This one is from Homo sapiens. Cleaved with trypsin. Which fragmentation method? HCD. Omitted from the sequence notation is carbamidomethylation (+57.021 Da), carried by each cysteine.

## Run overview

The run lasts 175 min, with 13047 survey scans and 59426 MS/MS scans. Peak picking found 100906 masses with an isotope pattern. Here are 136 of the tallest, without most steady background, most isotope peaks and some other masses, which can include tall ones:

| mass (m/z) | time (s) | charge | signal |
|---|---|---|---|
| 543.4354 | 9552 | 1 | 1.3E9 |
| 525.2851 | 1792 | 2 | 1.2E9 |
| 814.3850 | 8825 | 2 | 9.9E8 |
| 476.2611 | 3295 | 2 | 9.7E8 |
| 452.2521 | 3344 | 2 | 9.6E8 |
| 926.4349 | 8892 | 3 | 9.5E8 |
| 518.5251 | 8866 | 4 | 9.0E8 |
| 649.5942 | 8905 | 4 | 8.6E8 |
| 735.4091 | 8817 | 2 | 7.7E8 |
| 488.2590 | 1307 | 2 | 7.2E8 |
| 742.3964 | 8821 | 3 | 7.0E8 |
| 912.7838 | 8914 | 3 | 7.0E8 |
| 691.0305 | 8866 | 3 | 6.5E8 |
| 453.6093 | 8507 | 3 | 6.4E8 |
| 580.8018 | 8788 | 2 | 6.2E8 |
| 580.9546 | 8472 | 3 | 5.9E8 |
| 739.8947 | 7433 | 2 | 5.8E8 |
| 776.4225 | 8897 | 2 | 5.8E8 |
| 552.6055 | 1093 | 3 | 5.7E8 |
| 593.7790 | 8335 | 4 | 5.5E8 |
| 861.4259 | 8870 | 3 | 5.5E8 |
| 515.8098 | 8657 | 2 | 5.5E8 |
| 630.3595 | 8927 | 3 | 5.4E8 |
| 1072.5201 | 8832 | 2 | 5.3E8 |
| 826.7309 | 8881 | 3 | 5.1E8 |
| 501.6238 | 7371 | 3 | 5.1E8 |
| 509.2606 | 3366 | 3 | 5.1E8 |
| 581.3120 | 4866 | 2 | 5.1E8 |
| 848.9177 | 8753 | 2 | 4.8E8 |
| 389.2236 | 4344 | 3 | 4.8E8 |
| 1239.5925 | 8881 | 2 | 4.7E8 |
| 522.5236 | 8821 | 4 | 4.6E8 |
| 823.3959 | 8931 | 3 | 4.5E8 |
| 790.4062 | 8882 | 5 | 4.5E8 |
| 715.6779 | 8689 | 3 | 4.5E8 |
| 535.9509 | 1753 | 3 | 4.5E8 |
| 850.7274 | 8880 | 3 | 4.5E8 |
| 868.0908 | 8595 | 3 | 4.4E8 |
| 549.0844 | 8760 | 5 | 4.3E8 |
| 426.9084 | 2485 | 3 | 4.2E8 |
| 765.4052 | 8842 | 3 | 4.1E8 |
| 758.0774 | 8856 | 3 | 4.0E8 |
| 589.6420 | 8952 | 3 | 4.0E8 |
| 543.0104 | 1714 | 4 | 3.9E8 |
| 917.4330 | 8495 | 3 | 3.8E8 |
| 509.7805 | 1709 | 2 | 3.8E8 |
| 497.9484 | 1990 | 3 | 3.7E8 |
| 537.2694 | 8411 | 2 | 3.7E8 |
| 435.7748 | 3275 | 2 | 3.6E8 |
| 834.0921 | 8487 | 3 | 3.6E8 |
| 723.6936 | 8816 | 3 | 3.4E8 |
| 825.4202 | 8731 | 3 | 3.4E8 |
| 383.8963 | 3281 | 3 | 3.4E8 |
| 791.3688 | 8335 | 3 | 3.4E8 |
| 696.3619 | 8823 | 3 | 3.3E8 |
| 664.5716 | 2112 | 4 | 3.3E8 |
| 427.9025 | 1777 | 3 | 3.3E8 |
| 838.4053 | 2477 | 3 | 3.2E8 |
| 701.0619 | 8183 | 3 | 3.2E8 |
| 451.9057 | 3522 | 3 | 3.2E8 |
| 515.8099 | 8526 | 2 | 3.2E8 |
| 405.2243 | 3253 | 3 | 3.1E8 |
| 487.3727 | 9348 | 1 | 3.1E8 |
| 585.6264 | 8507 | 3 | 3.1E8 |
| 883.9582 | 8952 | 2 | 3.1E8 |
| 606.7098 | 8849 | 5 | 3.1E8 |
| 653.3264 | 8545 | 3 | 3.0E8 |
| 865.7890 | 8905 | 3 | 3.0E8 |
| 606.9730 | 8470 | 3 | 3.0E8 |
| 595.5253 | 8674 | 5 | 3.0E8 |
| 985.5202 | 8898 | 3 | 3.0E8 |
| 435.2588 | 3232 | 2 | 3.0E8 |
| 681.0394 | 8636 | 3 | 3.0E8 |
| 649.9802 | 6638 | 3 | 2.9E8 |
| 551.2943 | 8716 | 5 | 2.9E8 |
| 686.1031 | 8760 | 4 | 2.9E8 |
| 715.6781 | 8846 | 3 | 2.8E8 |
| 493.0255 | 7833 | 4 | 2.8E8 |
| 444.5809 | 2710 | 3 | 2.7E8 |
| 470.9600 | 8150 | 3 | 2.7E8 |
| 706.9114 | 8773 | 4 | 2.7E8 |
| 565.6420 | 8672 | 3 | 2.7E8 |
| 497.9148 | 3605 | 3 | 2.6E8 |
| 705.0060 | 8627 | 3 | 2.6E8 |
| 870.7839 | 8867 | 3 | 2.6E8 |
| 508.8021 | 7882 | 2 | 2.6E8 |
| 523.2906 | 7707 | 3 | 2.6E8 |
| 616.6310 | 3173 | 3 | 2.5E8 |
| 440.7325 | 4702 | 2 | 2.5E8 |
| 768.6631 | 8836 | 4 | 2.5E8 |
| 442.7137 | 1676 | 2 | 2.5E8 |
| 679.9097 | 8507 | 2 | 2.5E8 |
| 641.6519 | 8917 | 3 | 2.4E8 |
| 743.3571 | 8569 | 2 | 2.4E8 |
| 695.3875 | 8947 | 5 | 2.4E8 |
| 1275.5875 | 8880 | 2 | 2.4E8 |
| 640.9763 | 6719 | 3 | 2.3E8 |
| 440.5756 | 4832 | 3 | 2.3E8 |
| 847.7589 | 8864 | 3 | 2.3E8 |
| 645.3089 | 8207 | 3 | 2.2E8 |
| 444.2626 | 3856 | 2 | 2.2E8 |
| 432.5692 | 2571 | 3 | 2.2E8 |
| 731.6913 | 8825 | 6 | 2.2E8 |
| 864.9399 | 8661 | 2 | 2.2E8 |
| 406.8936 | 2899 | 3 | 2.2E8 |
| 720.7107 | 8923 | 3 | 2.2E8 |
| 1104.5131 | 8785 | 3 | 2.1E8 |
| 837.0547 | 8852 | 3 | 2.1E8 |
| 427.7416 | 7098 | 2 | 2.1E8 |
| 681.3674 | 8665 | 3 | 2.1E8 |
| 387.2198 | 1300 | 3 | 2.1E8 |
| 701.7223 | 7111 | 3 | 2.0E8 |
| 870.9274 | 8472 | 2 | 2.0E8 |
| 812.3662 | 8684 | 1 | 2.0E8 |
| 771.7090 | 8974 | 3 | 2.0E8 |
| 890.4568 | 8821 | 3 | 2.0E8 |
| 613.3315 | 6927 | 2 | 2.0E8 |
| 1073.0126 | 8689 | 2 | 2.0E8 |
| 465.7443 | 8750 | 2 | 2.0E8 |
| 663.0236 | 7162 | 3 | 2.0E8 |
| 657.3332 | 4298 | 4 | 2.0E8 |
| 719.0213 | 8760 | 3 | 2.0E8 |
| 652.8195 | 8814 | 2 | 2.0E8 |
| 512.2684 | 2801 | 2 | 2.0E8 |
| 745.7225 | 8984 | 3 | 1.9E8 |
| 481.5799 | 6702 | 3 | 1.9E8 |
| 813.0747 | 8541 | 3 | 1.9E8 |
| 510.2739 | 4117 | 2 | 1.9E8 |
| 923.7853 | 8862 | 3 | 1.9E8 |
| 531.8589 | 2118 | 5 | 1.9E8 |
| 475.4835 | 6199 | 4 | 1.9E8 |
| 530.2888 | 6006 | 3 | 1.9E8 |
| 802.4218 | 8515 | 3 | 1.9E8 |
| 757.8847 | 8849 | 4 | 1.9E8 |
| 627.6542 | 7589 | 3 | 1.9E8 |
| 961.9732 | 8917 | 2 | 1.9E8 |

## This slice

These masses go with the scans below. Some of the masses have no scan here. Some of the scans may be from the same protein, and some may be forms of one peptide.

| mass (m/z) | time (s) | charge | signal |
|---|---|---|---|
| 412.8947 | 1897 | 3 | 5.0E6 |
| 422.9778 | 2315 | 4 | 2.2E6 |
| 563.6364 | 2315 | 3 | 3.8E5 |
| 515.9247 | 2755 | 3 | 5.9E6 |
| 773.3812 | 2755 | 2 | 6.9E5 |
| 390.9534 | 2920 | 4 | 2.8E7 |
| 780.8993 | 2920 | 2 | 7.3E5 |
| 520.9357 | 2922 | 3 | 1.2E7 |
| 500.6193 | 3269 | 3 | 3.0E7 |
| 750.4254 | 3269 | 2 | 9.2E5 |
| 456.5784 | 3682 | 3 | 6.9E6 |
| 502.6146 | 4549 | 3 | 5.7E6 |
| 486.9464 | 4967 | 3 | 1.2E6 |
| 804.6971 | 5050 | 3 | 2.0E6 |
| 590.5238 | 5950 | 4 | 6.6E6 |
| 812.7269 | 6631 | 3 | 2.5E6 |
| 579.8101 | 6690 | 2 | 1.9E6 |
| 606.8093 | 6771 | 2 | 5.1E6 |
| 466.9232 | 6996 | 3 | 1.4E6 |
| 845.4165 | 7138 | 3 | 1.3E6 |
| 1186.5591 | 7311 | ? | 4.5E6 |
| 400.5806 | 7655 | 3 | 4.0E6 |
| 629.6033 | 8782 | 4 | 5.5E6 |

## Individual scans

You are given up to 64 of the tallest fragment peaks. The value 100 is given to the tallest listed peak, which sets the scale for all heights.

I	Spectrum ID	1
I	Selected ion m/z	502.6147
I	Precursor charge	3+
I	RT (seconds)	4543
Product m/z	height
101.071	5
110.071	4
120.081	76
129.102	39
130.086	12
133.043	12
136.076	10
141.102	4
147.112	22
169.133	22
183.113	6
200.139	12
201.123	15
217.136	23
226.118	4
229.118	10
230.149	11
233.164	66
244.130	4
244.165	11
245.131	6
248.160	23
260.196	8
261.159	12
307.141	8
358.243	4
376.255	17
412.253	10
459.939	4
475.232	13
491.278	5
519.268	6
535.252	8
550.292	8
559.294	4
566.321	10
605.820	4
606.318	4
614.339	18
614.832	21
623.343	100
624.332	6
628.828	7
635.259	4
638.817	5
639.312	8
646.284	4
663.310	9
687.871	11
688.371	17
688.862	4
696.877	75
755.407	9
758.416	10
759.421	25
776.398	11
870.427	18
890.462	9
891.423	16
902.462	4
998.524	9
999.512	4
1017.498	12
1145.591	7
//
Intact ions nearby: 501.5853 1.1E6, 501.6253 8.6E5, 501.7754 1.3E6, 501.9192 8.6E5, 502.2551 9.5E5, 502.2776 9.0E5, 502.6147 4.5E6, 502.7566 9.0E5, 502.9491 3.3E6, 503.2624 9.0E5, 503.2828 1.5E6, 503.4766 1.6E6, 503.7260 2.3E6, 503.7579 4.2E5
Assignments:
immonium F 120.081
y1-H2O 129.102
y1-NH3 130.086
y1 147.112
ID-CO internal 201.123
ID internal 229.118
y2-H2O 230.149
a2 233.164
DK internal 244.130
y2 248.160
b2 261.159
y3-H2O 358.243
y3 376.255
y4 491.278
y9^2+ 566.321
y10-H2O^2+ 614.339
y10-NH3^2+ 614.832
y10^2+ 623.343
y11-H2O^2+ 687.871
y11-H2O^2+ M+1 688.371
y11^2+ 696.877
b8-NH3 998.524
Peptide call: LFNEERLIDKTK
Confidence: secure, 99%
Source protein: Dystrophia myotonica WD repeat-containing protein (DMWD, Q09019)

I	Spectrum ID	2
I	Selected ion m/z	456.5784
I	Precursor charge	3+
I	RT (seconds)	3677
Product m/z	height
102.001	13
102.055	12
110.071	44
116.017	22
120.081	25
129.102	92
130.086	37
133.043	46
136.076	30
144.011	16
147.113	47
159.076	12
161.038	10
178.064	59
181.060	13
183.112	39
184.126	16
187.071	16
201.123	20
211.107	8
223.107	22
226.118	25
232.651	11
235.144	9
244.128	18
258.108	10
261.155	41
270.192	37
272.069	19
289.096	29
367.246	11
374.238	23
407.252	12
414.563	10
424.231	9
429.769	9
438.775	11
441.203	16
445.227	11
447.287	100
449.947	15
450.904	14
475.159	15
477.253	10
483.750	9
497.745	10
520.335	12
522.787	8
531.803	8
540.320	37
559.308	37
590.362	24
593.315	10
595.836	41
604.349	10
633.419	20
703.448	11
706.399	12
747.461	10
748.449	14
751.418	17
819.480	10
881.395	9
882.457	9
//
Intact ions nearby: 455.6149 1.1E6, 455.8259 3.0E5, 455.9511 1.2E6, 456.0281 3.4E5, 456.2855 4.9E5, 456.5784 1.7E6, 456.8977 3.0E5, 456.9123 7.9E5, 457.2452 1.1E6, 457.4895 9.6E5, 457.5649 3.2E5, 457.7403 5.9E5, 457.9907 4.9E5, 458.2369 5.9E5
Assignments:
immonium H 110.071
y1-H2O 129.102
y1-NH3 130.086
a1 133.043
y1 147.113
AD-CO internal 159.076
AD internal 187.071
y2-NH3 244.128
y2 261.155
IR internal 270.192
b2-NH3 272.069
b2 289.096
y3 374.238
IRH internal 407.252
y7-NH3^2+ 438.775
b7^2+ 441.203
y7^2+ 447.287
prec-NH3^3+ 450.904
b4 475.159
b8^2+ 497.745
IRHI internal 520.335
y9-NH3^2+ 531.803
y9^2+ 540.320
y10-NH3^2+ 595.836
y10^2+ 604.349
b7 881.395
Peptide call: CQADIRHILNK
Confidence: secure, 99%
Source protein: Translational activator of cytochrome c oxidase 1 (TACO1, Q9BSH4)

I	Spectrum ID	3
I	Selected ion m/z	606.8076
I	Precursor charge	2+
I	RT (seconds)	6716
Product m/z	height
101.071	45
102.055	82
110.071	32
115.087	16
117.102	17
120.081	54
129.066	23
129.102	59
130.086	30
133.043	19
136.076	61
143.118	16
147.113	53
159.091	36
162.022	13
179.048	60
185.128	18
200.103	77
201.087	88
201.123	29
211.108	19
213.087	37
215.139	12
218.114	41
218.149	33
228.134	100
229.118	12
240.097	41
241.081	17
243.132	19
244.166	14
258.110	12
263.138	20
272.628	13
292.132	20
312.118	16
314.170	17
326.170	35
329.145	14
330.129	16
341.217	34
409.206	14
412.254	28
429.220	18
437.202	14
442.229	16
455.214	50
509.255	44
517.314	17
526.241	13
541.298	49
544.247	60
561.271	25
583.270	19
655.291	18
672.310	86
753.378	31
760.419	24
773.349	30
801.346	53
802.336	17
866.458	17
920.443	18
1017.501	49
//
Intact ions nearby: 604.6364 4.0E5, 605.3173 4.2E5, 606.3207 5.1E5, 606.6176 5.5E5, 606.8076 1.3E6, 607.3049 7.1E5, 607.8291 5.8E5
Assignments:
immonium Q 101.071
immonium E 102.055
y2-H2O 200.103
y2-NH3 201.087
b2-NH3 211.108
y2 218.114
b2 228.134
LAE internal 314.170
PDL internal 326.170
y3-H2O 329.145
y3-NH3 330.129
b3 341.217
b4 412.254
y4-H2O 442.229
EPDL internal 455.214
b5 541.298
PDLEQ internal 583.270
y6-NH3 655.291
y6 672.310
b7 753.378
b8 866.458
Peptide call: VQLAEPDLEQA
Confidence: secure, 99%
Source protein: Translational activator of cytochrome c oxidase 1 (TACO1, Q9BSH4)

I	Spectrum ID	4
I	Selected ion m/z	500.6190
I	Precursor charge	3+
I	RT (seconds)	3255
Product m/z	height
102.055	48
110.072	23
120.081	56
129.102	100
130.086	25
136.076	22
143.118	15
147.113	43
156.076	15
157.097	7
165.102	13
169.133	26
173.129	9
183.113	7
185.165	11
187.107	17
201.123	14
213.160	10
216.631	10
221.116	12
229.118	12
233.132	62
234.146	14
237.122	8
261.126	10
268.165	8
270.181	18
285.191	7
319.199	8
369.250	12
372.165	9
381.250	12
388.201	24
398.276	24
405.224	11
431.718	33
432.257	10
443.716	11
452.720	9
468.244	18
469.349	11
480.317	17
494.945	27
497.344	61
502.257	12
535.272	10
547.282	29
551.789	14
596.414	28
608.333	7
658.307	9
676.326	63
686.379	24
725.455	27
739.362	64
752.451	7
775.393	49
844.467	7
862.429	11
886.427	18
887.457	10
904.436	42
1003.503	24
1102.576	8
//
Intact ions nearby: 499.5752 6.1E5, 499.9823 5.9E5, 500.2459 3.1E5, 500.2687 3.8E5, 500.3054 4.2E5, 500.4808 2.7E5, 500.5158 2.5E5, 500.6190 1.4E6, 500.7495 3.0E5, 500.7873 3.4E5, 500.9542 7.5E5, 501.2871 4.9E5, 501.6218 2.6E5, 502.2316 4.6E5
Assignments:
immonium E 102.055
y1-H2O 129.102
y1-NH3 130.086
y1 147.113
GV internal 157.097
VI-CO internal 185.165
VE-CO internal 201.123
VI internal 213.160
y3^2+ 216.631
VE internal 229.118
b3-NH3 268.165
GVI internal 270.181
b3 285.191
GVIV internal 369.250
b4-NH3 381.250
y6^2+ 388.201
b4 398.276
y3 432.257
y7-H2O^2+ 443.716
y7^2+ 452.720
a5 469.349
b5-NH3 480.317
prec-NH3^3+ 494.945
b5 497.344
y8^2+ 502.257
y4 547.282
y9^2+ 551.789
b6 596.414
y10^2+ 608.333
y5 676.326
y12^2+ 686.379
b7 725.455
y6 775.393
y7-H2O 886.427
y7 904.436
y8 1003.503
y9 1102.576
Peptide call: KGVIVVEVEDREK
Confidence: secure, 99%
Source protein: Translational activator of cytochrome c oxidase 1 (TACO1, Q9BSH4)

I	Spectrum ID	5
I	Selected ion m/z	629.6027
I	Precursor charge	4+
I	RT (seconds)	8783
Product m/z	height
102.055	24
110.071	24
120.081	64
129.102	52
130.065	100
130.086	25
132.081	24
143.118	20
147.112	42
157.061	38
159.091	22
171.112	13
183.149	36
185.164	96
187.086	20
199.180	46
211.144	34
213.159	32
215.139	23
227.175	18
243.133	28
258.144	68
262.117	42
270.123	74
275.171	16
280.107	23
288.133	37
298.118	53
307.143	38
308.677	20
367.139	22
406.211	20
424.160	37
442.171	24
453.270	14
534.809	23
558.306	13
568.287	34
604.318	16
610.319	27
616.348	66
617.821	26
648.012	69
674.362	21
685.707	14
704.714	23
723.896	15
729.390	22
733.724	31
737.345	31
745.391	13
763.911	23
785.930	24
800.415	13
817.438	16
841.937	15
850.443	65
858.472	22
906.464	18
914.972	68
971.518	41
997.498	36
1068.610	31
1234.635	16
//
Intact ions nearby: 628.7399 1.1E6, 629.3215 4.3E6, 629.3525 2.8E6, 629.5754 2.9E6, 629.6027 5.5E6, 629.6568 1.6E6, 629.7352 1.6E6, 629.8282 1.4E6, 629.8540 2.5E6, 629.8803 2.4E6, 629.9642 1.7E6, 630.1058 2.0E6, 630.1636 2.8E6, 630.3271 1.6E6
Assignments:
immonium E 102.055
immonium H 110.071
y1-H2O 129.102
y1-NH3 130.086
y1 147.112
a2 185.164
b2 213.159
y2 307.143
y5^2+ 308.677
y3 406.211
PLLE internal 453.270
y9^2+ 534.809
y5 616.348
b12^2+ 674.362
b13^2+ 723.896
y6 745.391
b14-NH3^2+ 763.911
y7 858.472
y16-H2O^2+ 971.518
y9 1068.610
Peptide call: VLGTALCPRIHEVPLLEPLVCK isolated at M+1
Confidence: probable, 90%
Source protein: Dystrophia myotonica WD repeat-containing protein (DMWD, Q09019)

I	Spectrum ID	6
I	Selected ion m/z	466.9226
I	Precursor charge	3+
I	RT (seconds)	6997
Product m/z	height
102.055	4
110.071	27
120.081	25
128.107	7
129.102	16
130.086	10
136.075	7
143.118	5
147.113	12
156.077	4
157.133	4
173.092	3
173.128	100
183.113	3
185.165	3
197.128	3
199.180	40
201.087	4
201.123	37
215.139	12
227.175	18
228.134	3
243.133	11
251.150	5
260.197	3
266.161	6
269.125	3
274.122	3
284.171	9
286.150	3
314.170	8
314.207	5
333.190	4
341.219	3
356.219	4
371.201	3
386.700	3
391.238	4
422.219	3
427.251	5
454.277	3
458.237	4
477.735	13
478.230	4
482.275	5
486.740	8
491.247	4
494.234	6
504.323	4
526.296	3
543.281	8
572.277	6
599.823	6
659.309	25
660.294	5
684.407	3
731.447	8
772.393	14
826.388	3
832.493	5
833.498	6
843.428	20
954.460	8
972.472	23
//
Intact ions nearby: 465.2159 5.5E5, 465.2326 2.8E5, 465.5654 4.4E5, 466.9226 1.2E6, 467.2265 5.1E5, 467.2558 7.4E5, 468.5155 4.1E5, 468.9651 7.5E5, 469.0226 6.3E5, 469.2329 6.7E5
Assignments:
immonium E 102.055
immonium H 110.071
y1-H2O 129.102
y1-NH3 130.086
y1 147.113
EA-CO internal 173.092
a2 173.128
b2-H2O 183.113
LL-CO internal 199.180
EA internal 201.087
b2 201.123
IE-CO internal 215.139
LL internal 227.175
IE internal 243.133
y2-H2O 266.161
y2 284.171
IEA internal 314.170
b3 314.207
LIE internal 356.219
y3 371.201
y7^2+ 386.700
y8^2+ 422.219
LIEA internal 427.251
y4 458.237
y9-H2O^2+ 477.735
y9-NH3^2+ 478.230
y9^2+ 486.740
y10^2+ 543.281
y5 572.277
y11^2+ 599.823
y6 659.309
y7 772.393
y8 843.428
y9-H2O 954.460
y9 972.472
Peptide call: SLLIEALSNSSHK
Confidence: secure, 99%
Source protein: Translational activator of cytochrome c oxidase 1 (TACO1, Q9BSH4)

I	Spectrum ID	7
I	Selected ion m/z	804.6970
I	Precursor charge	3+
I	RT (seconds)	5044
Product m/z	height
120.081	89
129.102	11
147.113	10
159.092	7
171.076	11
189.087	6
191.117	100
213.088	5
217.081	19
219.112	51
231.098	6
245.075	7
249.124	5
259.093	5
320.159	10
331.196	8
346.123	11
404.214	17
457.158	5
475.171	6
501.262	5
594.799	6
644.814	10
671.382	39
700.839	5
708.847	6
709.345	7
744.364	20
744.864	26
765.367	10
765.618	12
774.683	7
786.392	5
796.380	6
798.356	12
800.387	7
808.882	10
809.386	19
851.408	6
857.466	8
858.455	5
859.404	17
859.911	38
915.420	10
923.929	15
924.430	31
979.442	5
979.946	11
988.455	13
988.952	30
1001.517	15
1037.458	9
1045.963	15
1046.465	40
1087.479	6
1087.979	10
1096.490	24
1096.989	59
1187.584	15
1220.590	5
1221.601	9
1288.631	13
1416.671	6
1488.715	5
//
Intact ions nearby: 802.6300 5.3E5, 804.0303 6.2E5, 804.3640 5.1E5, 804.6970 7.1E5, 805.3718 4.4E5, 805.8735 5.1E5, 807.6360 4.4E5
Assignments:
immonium F 120.081
y1-H2O 129.102
y1 147.113
immonium W 159.092
TD-CO internal 189.087
a2 191.117
ET-H2O internal 213.088
TD internal 217.081
b2 219.112
ET internal 231.098
DE internal 245.075
FT internal 249.124
EE internal 259.093
b3 320.159
y3 331.196
TDE internal 346.123
y9^2+ 501.262
y12^2+ 644.814
y6 671.382
y13^2+ 708.847
y13^2+ M+1 709.345
y14^2+ 744.364
y14^2+ M+1 744.864
prec-NH3^3+ 798.356
y15-NH3^2+ 800.387
y15^2+ 808.882
y15^2+ M+1 809.386
y7 857.466
y16^2+ 859.404
y16^2+ M+1 859.911
y17-NH3^2+ 915.420
y17^2+ 923.929
y17^2+ M+1 924.430
y18-H2O^2+ 979.442
y18-NH3^2+ 979.946
y18^2+ 988.455
y18^2+ M+1 988.952
y9 1001.517
y19-NH3^2+ 1037.458
y19^2+ 1045.963
y19^2+ M+1 1046.465
y20-H2O^2+ 1087.479
y20-NH3^2+ 1087.979
y20^2+ 1096.490
y20^2+ M+1 1096.989
y11 1187.584
y12 1288.631
y13 1416.671
Peptide call: AFTDEETEAQTGEGSWPRSPSK isolated at M+2
Confidence: secure, 99%
Source protein: Dystrophia myotonica WD repeat-containing protein (DMWD, Q09019)

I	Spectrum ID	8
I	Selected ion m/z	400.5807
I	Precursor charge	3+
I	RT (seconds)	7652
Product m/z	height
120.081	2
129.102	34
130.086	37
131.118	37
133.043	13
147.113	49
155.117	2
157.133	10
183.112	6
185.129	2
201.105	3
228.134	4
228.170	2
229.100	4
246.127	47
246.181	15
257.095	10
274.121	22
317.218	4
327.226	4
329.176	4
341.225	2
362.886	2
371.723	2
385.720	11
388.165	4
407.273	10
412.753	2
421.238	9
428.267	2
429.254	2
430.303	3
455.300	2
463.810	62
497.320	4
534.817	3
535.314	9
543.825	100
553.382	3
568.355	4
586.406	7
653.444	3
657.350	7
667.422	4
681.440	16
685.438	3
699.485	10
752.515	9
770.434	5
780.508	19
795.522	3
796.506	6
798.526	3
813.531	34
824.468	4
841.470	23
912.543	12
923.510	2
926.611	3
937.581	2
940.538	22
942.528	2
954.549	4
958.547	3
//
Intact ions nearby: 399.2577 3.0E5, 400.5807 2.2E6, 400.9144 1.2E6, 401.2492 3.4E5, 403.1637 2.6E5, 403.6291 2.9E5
Assignments:
y1-H2O 129.102
y1-NH3 130.086
immonium C(cam) 133.043
y1 147.113
LA-CO internal 157.133
LA internal 185.129
LN internal 228.134
y2-H2O 228.170
a2 246.127
y2 246.181
b2 274.121
y3 317.218
y9^3+ 362.886
b6^2+ 385.720
CLN internal 388.165
y7^2+ 407.273
y4 430.303
y8-NH3^2+ 455.300
y8^2+ 463.810
LNIR internal 497.320
y9-NH3^2+ 535.314
y9^2+ 543.825
y5 586.406
y6 699.485
b6 770.434
y7-NH3 796.506
y7 813.531
y8 926.611
b8 954.549
Peptide call: LCLNIRLAVK
Confidence: secure, 99%
Source protein: Translational activator of cytochrome c oxidase 1 (TACO1, Q9BSH4)

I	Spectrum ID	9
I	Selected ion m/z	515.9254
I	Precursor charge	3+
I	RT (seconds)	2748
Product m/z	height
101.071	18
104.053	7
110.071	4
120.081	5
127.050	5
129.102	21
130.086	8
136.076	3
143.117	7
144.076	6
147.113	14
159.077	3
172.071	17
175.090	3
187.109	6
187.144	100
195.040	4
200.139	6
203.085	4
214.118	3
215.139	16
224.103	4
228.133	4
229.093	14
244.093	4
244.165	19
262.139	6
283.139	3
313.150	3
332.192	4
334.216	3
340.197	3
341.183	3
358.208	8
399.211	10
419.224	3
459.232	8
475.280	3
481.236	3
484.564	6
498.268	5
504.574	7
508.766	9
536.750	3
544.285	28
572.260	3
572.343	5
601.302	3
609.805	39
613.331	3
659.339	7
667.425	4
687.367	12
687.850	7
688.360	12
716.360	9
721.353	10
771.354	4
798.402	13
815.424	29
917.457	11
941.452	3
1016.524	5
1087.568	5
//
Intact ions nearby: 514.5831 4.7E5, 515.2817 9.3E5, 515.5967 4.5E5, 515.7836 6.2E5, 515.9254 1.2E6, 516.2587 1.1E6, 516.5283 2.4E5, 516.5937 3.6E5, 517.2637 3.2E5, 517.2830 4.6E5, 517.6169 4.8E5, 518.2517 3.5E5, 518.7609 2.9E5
Assignments:
immonium M 104.053
immonium H 110.071
immonium F 120.081
y1-H2O 129.102
y1-NH3 130.086
a2 144.076
y1 147.113
b2 172.071
GGV internal 214.118
AVG internal 228.133
b3 229.093
y2 262.139
y8^2+ 459.232
y9^2+ 508.766
y10^2+ 544.285
y11^2+ 609.805
y12^2+ 659.339
y13^2+ 687.850
y14^2+ 716.360
y8 917.457
y9 1016.524
y10 1087.568
Peptide call: NGGVMAVGARHSFDK
Confidence: secure, 99%
Source protein: Translational activator of cytochrome c oxidase 1 (TACO1, Q9BSH4)

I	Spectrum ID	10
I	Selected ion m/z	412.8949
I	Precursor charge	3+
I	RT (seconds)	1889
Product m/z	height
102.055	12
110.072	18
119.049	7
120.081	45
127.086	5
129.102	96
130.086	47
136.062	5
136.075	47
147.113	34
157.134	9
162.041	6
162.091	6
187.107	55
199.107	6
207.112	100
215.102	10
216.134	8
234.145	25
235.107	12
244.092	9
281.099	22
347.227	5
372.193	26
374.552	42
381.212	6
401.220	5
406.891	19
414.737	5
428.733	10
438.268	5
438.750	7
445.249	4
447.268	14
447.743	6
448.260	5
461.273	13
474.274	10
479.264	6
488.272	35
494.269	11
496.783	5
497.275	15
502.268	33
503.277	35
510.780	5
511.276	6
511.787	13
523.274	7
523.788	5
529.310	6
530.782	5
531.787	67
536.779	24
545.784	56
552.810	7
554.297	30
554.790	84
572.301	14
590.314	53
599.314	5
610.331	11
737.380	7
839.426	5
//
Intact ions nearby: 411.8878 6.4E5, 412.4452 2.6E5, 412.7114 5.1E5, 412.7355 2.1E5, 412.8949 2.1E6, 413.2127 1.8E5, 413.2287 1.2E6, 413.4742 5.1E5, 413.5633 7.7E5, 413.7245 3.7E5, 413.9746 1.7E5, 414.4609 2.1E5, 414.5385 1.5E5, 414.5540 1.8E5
Assignments:
immonium E 102.055
immonium F 120.081
y1-H2O 129.102
y1-NH3 130.086
y1 147.113
a2 187.107
b2 215.102
y2-H2O 216.134
y2 234.145
b6^2+ 372.193
y9^3+ 374.552
y3 381.212
prec-H2O^3+ 406.891
b7^2+ 428.733
y7-H2O^2+ 438.268
y7-NH3^2+ 438.750
y7^2+ 447.268
b8^2+ 502.268
y8-NH3^2+ 503.277
y8^2+ 511.787
b9-H2O^2+ 536.779
b9^2+ 545.784
y9-NH3^2+ 552.810
Peptide call: DVERSRIFSK
Confidence: secure, 99%
Source protein: Translational activator of cytochrome c oxidase 1 (TACO1, Q9BSH4)

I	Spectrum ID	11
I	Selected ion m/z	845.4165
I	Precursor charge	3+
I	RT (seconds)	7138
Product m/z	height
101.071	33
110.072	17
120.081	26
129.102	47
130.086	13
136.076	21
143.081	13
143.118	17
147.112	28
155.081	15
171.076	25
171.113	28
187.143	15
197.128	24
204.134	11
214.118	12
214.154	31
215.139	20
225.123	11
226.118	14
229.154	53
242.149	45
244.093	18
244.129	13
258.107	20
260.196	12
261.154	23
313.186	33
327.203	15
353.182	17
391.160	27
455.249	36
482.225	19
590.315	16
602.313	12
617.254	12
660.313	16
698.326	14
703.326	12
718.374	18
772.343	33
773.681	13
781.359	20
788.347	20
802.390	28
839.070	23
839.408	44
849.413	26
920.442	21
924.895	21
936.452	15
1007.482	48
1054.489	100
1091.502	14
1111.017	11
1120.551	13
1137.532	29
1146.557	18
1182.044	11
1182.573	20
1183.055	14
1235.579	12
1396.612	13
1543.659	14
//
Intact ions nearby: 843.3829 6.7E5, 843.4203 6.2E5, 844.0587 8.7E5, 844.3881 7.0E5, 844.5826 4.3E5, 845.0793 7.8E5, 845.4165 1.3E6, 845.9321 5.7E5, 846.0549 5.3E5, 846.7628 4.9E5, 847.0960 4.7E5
Assignments:
immonium Q 101.071
y1-H2O 129.102
y1-NH3 130.086
a2 143.118
y1 147.112
b2 171.113
AAA internal 214.118
a3 214.154
b3 242.149
y2 260.196
b4 313.186
AAAL internal 327.203
prec-NH3^3+ 839.408
y18^2+ 1054.489
b21^2+ 1137.532
y20^2+ 1146.557
Peptide call: VAAALPGMESTQDRSREDMIDIK isolated at M+1
Confidence: probable, 90%
Source protein: Ras-related protein Rab-6A (RAB6A, P20340)

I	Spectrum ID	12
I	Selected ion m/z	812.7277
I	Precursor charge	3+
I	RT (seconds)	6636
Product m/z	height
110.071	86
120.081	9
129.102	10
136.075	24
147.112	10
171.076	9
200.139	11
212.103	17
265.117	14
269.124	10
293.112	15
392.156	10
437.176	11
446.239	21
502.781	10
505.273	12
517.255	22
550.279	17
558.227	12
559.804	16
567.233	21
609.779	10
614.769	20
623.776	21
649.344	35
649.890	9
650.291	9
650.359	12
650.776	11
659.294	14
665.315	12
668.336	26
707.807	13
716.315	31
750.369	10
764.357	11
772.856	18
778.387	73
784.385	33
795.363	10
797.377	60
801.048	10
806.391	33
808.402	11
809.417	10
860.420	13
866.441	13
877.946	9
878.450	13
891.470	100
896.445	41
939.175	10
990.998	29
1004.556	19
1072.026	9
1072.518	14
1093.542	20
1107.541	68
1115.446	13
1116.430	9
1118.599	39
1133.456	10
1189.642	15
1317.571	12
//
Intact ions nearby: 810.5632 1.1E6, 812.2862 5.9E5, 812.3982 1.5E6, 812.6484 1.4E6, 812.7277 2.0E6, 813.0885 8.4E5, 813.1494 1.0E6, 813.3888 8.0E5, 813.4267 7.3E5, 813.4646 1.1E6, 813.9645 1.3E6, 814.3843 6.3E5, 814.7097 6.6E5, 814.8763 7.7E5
Assignments:
immonium H 110.071
y1-H2O 129.102
y1 147.112
PN internal 212.103
GPN internal 269.124
b5-H2O 437.176
y7^2+ 446.239
y8^2+ 502.781
y4 550.279
b11-H2O^2+ 558.227
y9^2+ 559.804
b11^2+ 567.233
b12-H2O^2+ 614.769
b12^2+ 623.776
y5 649.344
b13-H2O^2+ 650.291
b13-NH3^2+ 650.776
b13^2+ 659.294
b14-NH3^2+ 707.807
b14^2+ 716.315
y20^3+ 750.369
b15^2+ 772.856
y6 778.387
prec-H2O^3+ 806.391
y14^2+ 809.417
y15^2+ 877.946
y15^2+ M+1 878.450
y7 891.470
y17^2+ 990.998
y8 1004.556
b11-H2O 1115.446
b11-NH3 1116.430
y9 1118.599
b11 1133.456
y10 1189.642
b13 1317.571
Peptide call: EGGPNPEHNSNLANILEVCRSK isolated at M+1
Confidence: secure, 99%
Source protein: Translational activator of cytochrome c oxidase 1 (TACO1, Q9BSH4)

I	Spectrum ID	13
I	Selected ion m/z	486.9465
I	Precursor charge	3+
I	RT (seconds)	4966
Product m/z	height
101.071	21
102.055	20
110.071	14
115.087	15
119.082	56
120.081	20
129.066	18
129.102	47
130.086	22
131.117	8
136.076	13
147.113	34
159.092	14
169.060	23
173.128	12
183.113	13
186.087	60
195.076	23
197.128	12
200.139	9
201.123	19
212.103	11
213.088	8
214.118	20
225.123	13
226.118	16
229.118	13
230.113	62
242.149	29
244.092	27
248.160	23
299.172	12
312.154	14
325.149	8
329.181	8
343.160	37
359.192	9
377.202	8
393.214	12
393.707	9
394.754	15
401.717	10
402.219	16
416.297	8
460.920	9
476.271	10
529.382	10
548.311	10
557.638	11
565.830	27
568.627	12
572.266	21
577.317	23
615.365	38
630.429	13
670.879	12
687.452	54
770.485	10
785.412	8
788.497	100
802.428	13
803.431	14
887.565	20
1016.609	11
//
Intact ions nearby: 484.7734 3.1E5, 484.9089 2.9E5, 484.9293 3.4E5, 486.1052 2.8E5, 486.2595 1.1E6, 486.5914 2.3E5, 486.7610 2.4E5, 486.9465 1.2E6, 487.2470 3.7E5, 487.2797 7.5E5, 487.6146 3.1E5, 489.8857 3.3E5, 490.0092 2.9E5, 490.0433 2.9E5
Assignments:
immonium Q 101.071
immonium E 102.055
y1-H2O 129.102
y1-NH3 130.086
y1 147.113
y3-NH3^2+ 200.139
b2-H2O 212.103
b2-NH3 213.088
b2 230.113
b3-NH3 312.154
VNE-H2O internal 325.149
b3 329.181
VNE internal 343.160
VTGT internal 359.192
y7^2+ 394.754
y3 416.297
y4 529.382
y10^2+ 565.830
b5 572.266
y11^2+ 615.365
y5 630.429
y12-NH3^2+ 670.879
y6 687.452
y7-H2O 770.485
y7 788.497
y8 887.565
y9 1016.609
Peptide call: TQVNEVTGTLRIK
Confidence: secure, 99%
Source protein: Large ribosomal subunit protein mL49 (MRPL49, Q13405)

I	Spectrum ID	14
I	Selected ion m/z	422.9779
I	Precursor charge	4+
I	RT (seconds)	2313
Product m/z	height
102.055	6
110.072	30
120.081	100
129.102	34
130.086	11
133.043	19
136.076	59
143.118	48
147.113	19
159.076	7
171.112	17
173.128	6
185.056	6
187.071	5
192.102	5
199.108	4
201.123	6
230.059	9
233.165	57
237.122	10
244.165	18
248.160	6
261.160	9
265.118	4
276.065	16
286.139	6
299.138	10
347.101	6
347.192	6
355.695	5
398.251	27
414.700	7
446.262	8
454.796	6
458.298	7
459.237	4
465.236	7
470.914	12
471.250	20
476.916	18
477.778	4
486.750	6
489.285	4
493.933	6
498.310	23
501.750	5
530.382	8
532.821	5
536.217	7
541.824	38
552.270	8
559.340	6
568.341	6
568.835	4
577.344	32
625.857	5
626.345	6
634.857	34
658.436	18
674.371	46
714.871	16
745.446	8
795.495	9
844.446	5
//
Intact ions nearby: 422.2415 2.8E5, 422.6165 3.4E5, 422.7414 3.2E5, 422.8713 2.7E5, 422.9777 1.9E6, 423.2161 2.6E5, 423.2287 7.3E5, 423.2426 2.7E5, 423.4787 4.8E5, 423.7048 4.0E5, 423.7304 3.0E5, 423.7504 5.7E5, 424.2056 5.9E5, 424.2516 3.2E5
Assignments:
immonium H 110.072
immonium F 120.081
y1-H2O 129.102
y1-NH3 130.086
immonium C(cam) 133.043
y1 147.113
AS internal 159.076
SL-CO internal 173.128
DA internal 187.071
SL internal 201.123
a2 233.165
b2 261.160
CD internal 276.065
CDA internal 347.101
y6^2+ 398.251
y7^2+ 454.796
y12^3+ 476.916
y8^2+ 498.310
y4 530.382
y9-H2O^2+ 532.821
b4 536.217
y9^2+ 541.824
y10-H2O^2+ 568.341
y10-NH3^2+ 568.835
y10^2+ 577.344
y11-H2O^2+ 625.857
y11-NH3^2+ 626.345
y11^2+ 634.857
y5 658.436
y12^2+ 714.871
y6 795.495
Peptide call: FICDASSLHQVRKK
Confidence: secure, 99%
Source protein: Translational activator of cytochrome c oxidase 1 (TACO1, Q9BSH4)

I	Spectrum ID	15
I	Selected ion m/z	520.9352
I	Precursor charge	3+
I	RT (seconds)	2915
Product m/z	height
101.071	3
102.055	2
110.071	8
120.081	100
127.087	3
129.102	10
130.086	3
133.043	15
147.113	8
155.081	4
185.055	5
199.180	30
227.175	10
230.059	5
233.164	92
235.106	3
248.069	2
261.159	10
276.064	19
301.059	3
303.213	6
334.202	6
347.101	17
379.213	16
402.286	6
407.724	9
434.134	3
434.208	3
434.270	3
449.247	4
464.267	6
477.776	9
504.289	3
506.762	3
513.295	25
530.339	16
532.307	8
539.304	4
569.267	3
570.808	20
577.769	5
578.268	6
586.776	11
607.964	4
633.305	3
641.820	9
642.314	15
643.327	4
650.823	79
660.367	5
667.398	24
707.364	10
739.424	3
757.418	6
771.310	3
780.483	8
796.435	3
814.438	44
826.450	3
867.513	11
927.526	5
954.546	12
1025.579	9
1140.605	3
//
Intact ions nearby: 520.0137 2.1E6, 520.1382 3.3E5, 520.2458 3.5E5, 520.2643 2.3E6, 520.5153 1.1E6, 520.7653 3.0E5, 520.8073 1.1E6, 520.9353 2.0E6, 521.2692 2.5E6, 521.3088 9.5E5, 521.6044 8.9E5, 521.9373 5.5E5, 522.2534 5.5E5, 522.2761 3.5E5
Against scan 14, the neutral mass is about 128.10 Da lighter. The peaks in common include scan 14's b2 and y1. Shifted by that mass, divided by the ion's charge: scan 14's y5 to 530.339 (y4 here), y6 to 667.398 (y5 here), y6^2+ to 334.202 (y5^2+ here), y9^2+ to 477.776 (y8^2+ here), y10^2+ to 513.295 (y9^2+ here).
Assignments:
immonium Q 101.071
immonium H 110.071
immonium F 120.081
y1-H2O 129.102
y1-NH3 130.086
immonium C(cam) 133.043
y1 147.113
a2 233.164
CD-CO internal 248.069
b2 261.159
CD internal 276.064
y2 303.213
y5^2+ 334.202
CDA internal 347.101
CDAS internal 434.134
y8^2+ 477.776
y9-H2O^2+ 504.289
y9^2+ 513.295
y4 530.339
y10^2+ 570.808
y11-H2O^2+ 641.820
y11-NH3^2+ 642.314
y11^2+ 650.823
y5 667.398
y12^2+ 707.364
y6 780.483
y7 867.513
y8 954.546
y9 1025.579
y10 1140.605
Peptide call: FICDASSLHQVRK
Confidence: secure, 99%
Source protein: Translational activator of cytochrome c oxidase 1 (TACO1, Q9BSH4)
Probable second peptide in the scan: ILGPQGNTIK [z=2] - b2 227.175, y5 532.307, y6 660.367, y7 757.418, y8 814.438, y9 927.526

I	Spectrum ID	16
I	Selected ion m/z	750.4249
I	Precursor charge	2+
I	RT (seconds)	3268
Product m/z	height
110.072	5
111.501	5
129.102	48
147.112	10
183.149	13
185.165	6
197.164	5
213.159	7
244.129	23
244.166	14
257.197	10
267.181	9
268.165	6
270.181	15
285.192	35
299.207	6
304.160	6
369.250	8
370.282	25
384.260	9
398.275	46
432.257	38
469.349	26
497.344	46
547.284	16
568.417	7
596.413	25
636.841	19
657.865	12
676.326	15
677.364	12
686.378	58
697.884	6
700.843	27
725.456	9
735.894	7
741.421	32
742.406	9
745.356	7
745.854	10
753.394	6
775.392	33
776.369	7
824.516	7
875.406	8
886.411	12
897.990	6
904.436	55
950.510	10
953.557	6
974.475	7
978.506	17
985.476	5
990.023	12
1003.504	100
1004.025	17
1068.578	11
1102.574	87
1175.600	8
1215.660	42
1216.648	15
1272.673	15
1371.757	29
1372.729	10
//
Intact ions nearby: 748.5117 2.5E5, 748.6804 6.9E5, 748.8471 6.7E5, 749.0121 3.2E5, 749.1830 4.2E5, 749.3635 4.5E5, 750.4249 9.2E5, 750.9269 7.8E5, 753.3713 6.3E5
The same neutral mass as scan 4, at another charge and at about the same time. The peaks in common include scan 4's y3, y4, y5, y6, y7, y8, y9 and y12^2+.
Assignments:
y1-H2O 129.102
y1 147.112
VI-CO internal 185.165
VI internal 213.159
a3 257.197
b3-H2O 267.181
b3-NH3 268.165
GVI internal 270.181
b3 285.192
GVIV internal 369.250
a4 370.282
b4 398.275
y3 432.257
a5 469.349
b5 497.344
y4 547.284
a6 568.417
b6 596.413
y11^2+ 657.865
y5 676.326
b12^2+ 677.364
y12^2+ 686.378
b7 725.456
prec-H2O^2+ 741.421
y6 775.392
b8 824.516
y7 904.436
b9 953.557
y8 1003.504
y9 1102.574
y10 1215.660
y12 1371.757
Peptide call: KGVIVVEVEDREK
Confidence: secure, 99%
Source protein: Translational activator of cytochrome c oxidase 1 (TACO1, Q9BSH4)

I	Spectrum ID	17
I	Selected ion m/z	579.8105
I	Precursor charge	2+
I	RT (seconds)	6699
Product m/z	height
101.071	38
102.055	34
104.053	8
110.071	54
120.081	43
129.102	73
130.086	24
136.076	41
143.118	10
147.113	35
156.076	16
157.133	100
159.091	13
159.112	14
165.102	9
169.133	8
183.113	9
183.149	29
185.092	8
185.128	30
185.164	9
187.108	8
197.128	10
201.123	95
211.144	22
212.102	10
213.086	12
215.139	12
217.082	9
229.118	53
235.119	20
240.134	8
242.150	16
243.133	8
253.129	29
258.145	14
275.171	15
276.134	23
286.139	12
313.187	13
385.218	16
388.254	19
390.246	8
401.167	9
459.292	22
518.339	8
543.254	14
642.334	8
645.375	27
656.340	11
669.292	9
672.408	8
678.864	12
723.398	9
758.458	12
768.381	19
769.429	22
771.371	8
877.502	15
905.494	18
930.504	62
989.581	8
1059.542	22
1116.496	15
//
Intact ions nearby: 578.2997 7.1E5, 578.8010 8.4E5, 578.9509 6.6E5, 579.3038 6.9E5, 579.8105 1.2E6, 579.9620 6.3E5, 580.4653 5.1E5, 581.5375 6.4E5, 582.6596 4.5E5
Assignments:
immonium Q 101.071
immonium E 102.055
y1-H2O 129.102
y1-NH3 130.086
y1 147.113
immonium W 159.091
a2 201.123
b2 229.118
a3 258.145
y2 275.171
b3 286.139
ALQ internal 313.187
y3 388.254
b4 401.167
y4 459.292
y5 645.375
y6 758.458
b7 771.371
y8 930.504
y9 1059.542
Peptide call: VEGDIWALQK
Confidence: secure, 99%
Source protein: Large ribosomal subunit protein mL49 (MRPL49, Q13405)

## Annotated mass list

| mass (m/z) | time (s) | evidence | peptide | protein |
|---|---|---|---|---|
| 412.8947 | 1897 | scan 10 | DVERSRIFSK | TACO1 |
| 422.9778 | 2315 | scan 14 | FICDASSLHQVRKK | TACO1 |
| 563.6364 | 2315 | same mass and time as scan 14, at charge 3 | FICDASSLHQVRKK | TACO1 |
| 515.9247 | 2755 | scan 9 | NGGVMAVGARHSFDK | TACO1 |
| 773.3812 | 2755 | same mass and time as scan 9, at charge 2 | NGGVMAVGARHSFDK | TACO1 |
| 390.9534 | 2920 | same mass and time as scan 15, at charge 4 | FICDASSLHQVRK | TACO1 |
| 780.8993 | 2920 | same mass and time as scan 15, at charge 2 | FICDASSLHQVRK | TACO1 |
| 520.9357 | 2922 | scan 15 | FICDASSLHQVRK | TACO1 |
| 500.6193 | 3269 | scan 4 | KGVIVVEVEDREK | TACO1 |
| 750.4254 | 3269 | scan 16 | KGVIVVEVEDREK | TACO1 |
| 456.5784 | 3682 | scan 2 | CQADIRHILNK | TACO1 |
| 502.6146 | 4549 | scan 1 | LFNEERLIDKTK | DMWD |
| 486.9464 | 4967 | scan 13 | TQVNEVTGTLRIK | MRPL49 |
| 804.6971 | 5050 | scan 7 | AFTDEETEAQTGEGSWPRSPSK isolated at M+2 | DMWD |
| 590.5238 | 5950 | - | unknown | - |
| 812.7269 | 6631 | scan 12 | EGGPNPEHNSNLANILEVCRSK isolated at M+1 | TACO1 |
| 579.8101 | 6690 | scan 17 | VEGDIWALQK | MRPL49 |
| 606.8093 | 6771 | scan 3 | VQLAEPDLEQA | TACO1 |
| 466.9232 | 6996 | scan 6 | SLLIEALSNSSHK | TACO1 |
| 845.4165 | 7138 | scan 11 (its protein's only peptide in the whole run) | VAAALPGMESTQDRSREDMIDIK isolated at M+1 | RAB6A (rests on one peptide) |
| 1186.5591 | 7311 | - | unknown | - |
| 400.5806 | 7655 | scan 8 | LCLNIRLAVK | TACO1 |
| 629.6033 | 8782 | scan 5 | VLGTALCPRIHEVPLLEPLVCK isolated at M+1 | DMWD |

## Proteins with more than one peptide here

- Scans 1, 5 and 7: 3 peptides of Dystrophia myotonica WD repeat-containing protein (DMWD, Q09019). These scans cover residues 204-215, 578-599 and 634-655 of its 674 residues.
- Scans 2, 3, 4, 6, 8, 9, 10, 12, 14, 15 and 16: 10 peptides of Translational activator of cytochrome c oxidase 1 (TACO1, Q9BSH4). These scans cover residues 74-115, 147-198, 232-245 and 266-276 of its 297 residues.
- Scans 13 and 17: 2 peptides of Large ribosomal subunit protein mL49 (MRPL49, Q13405). These scans cover residues 113-122 and 138-150 of its 166 residues.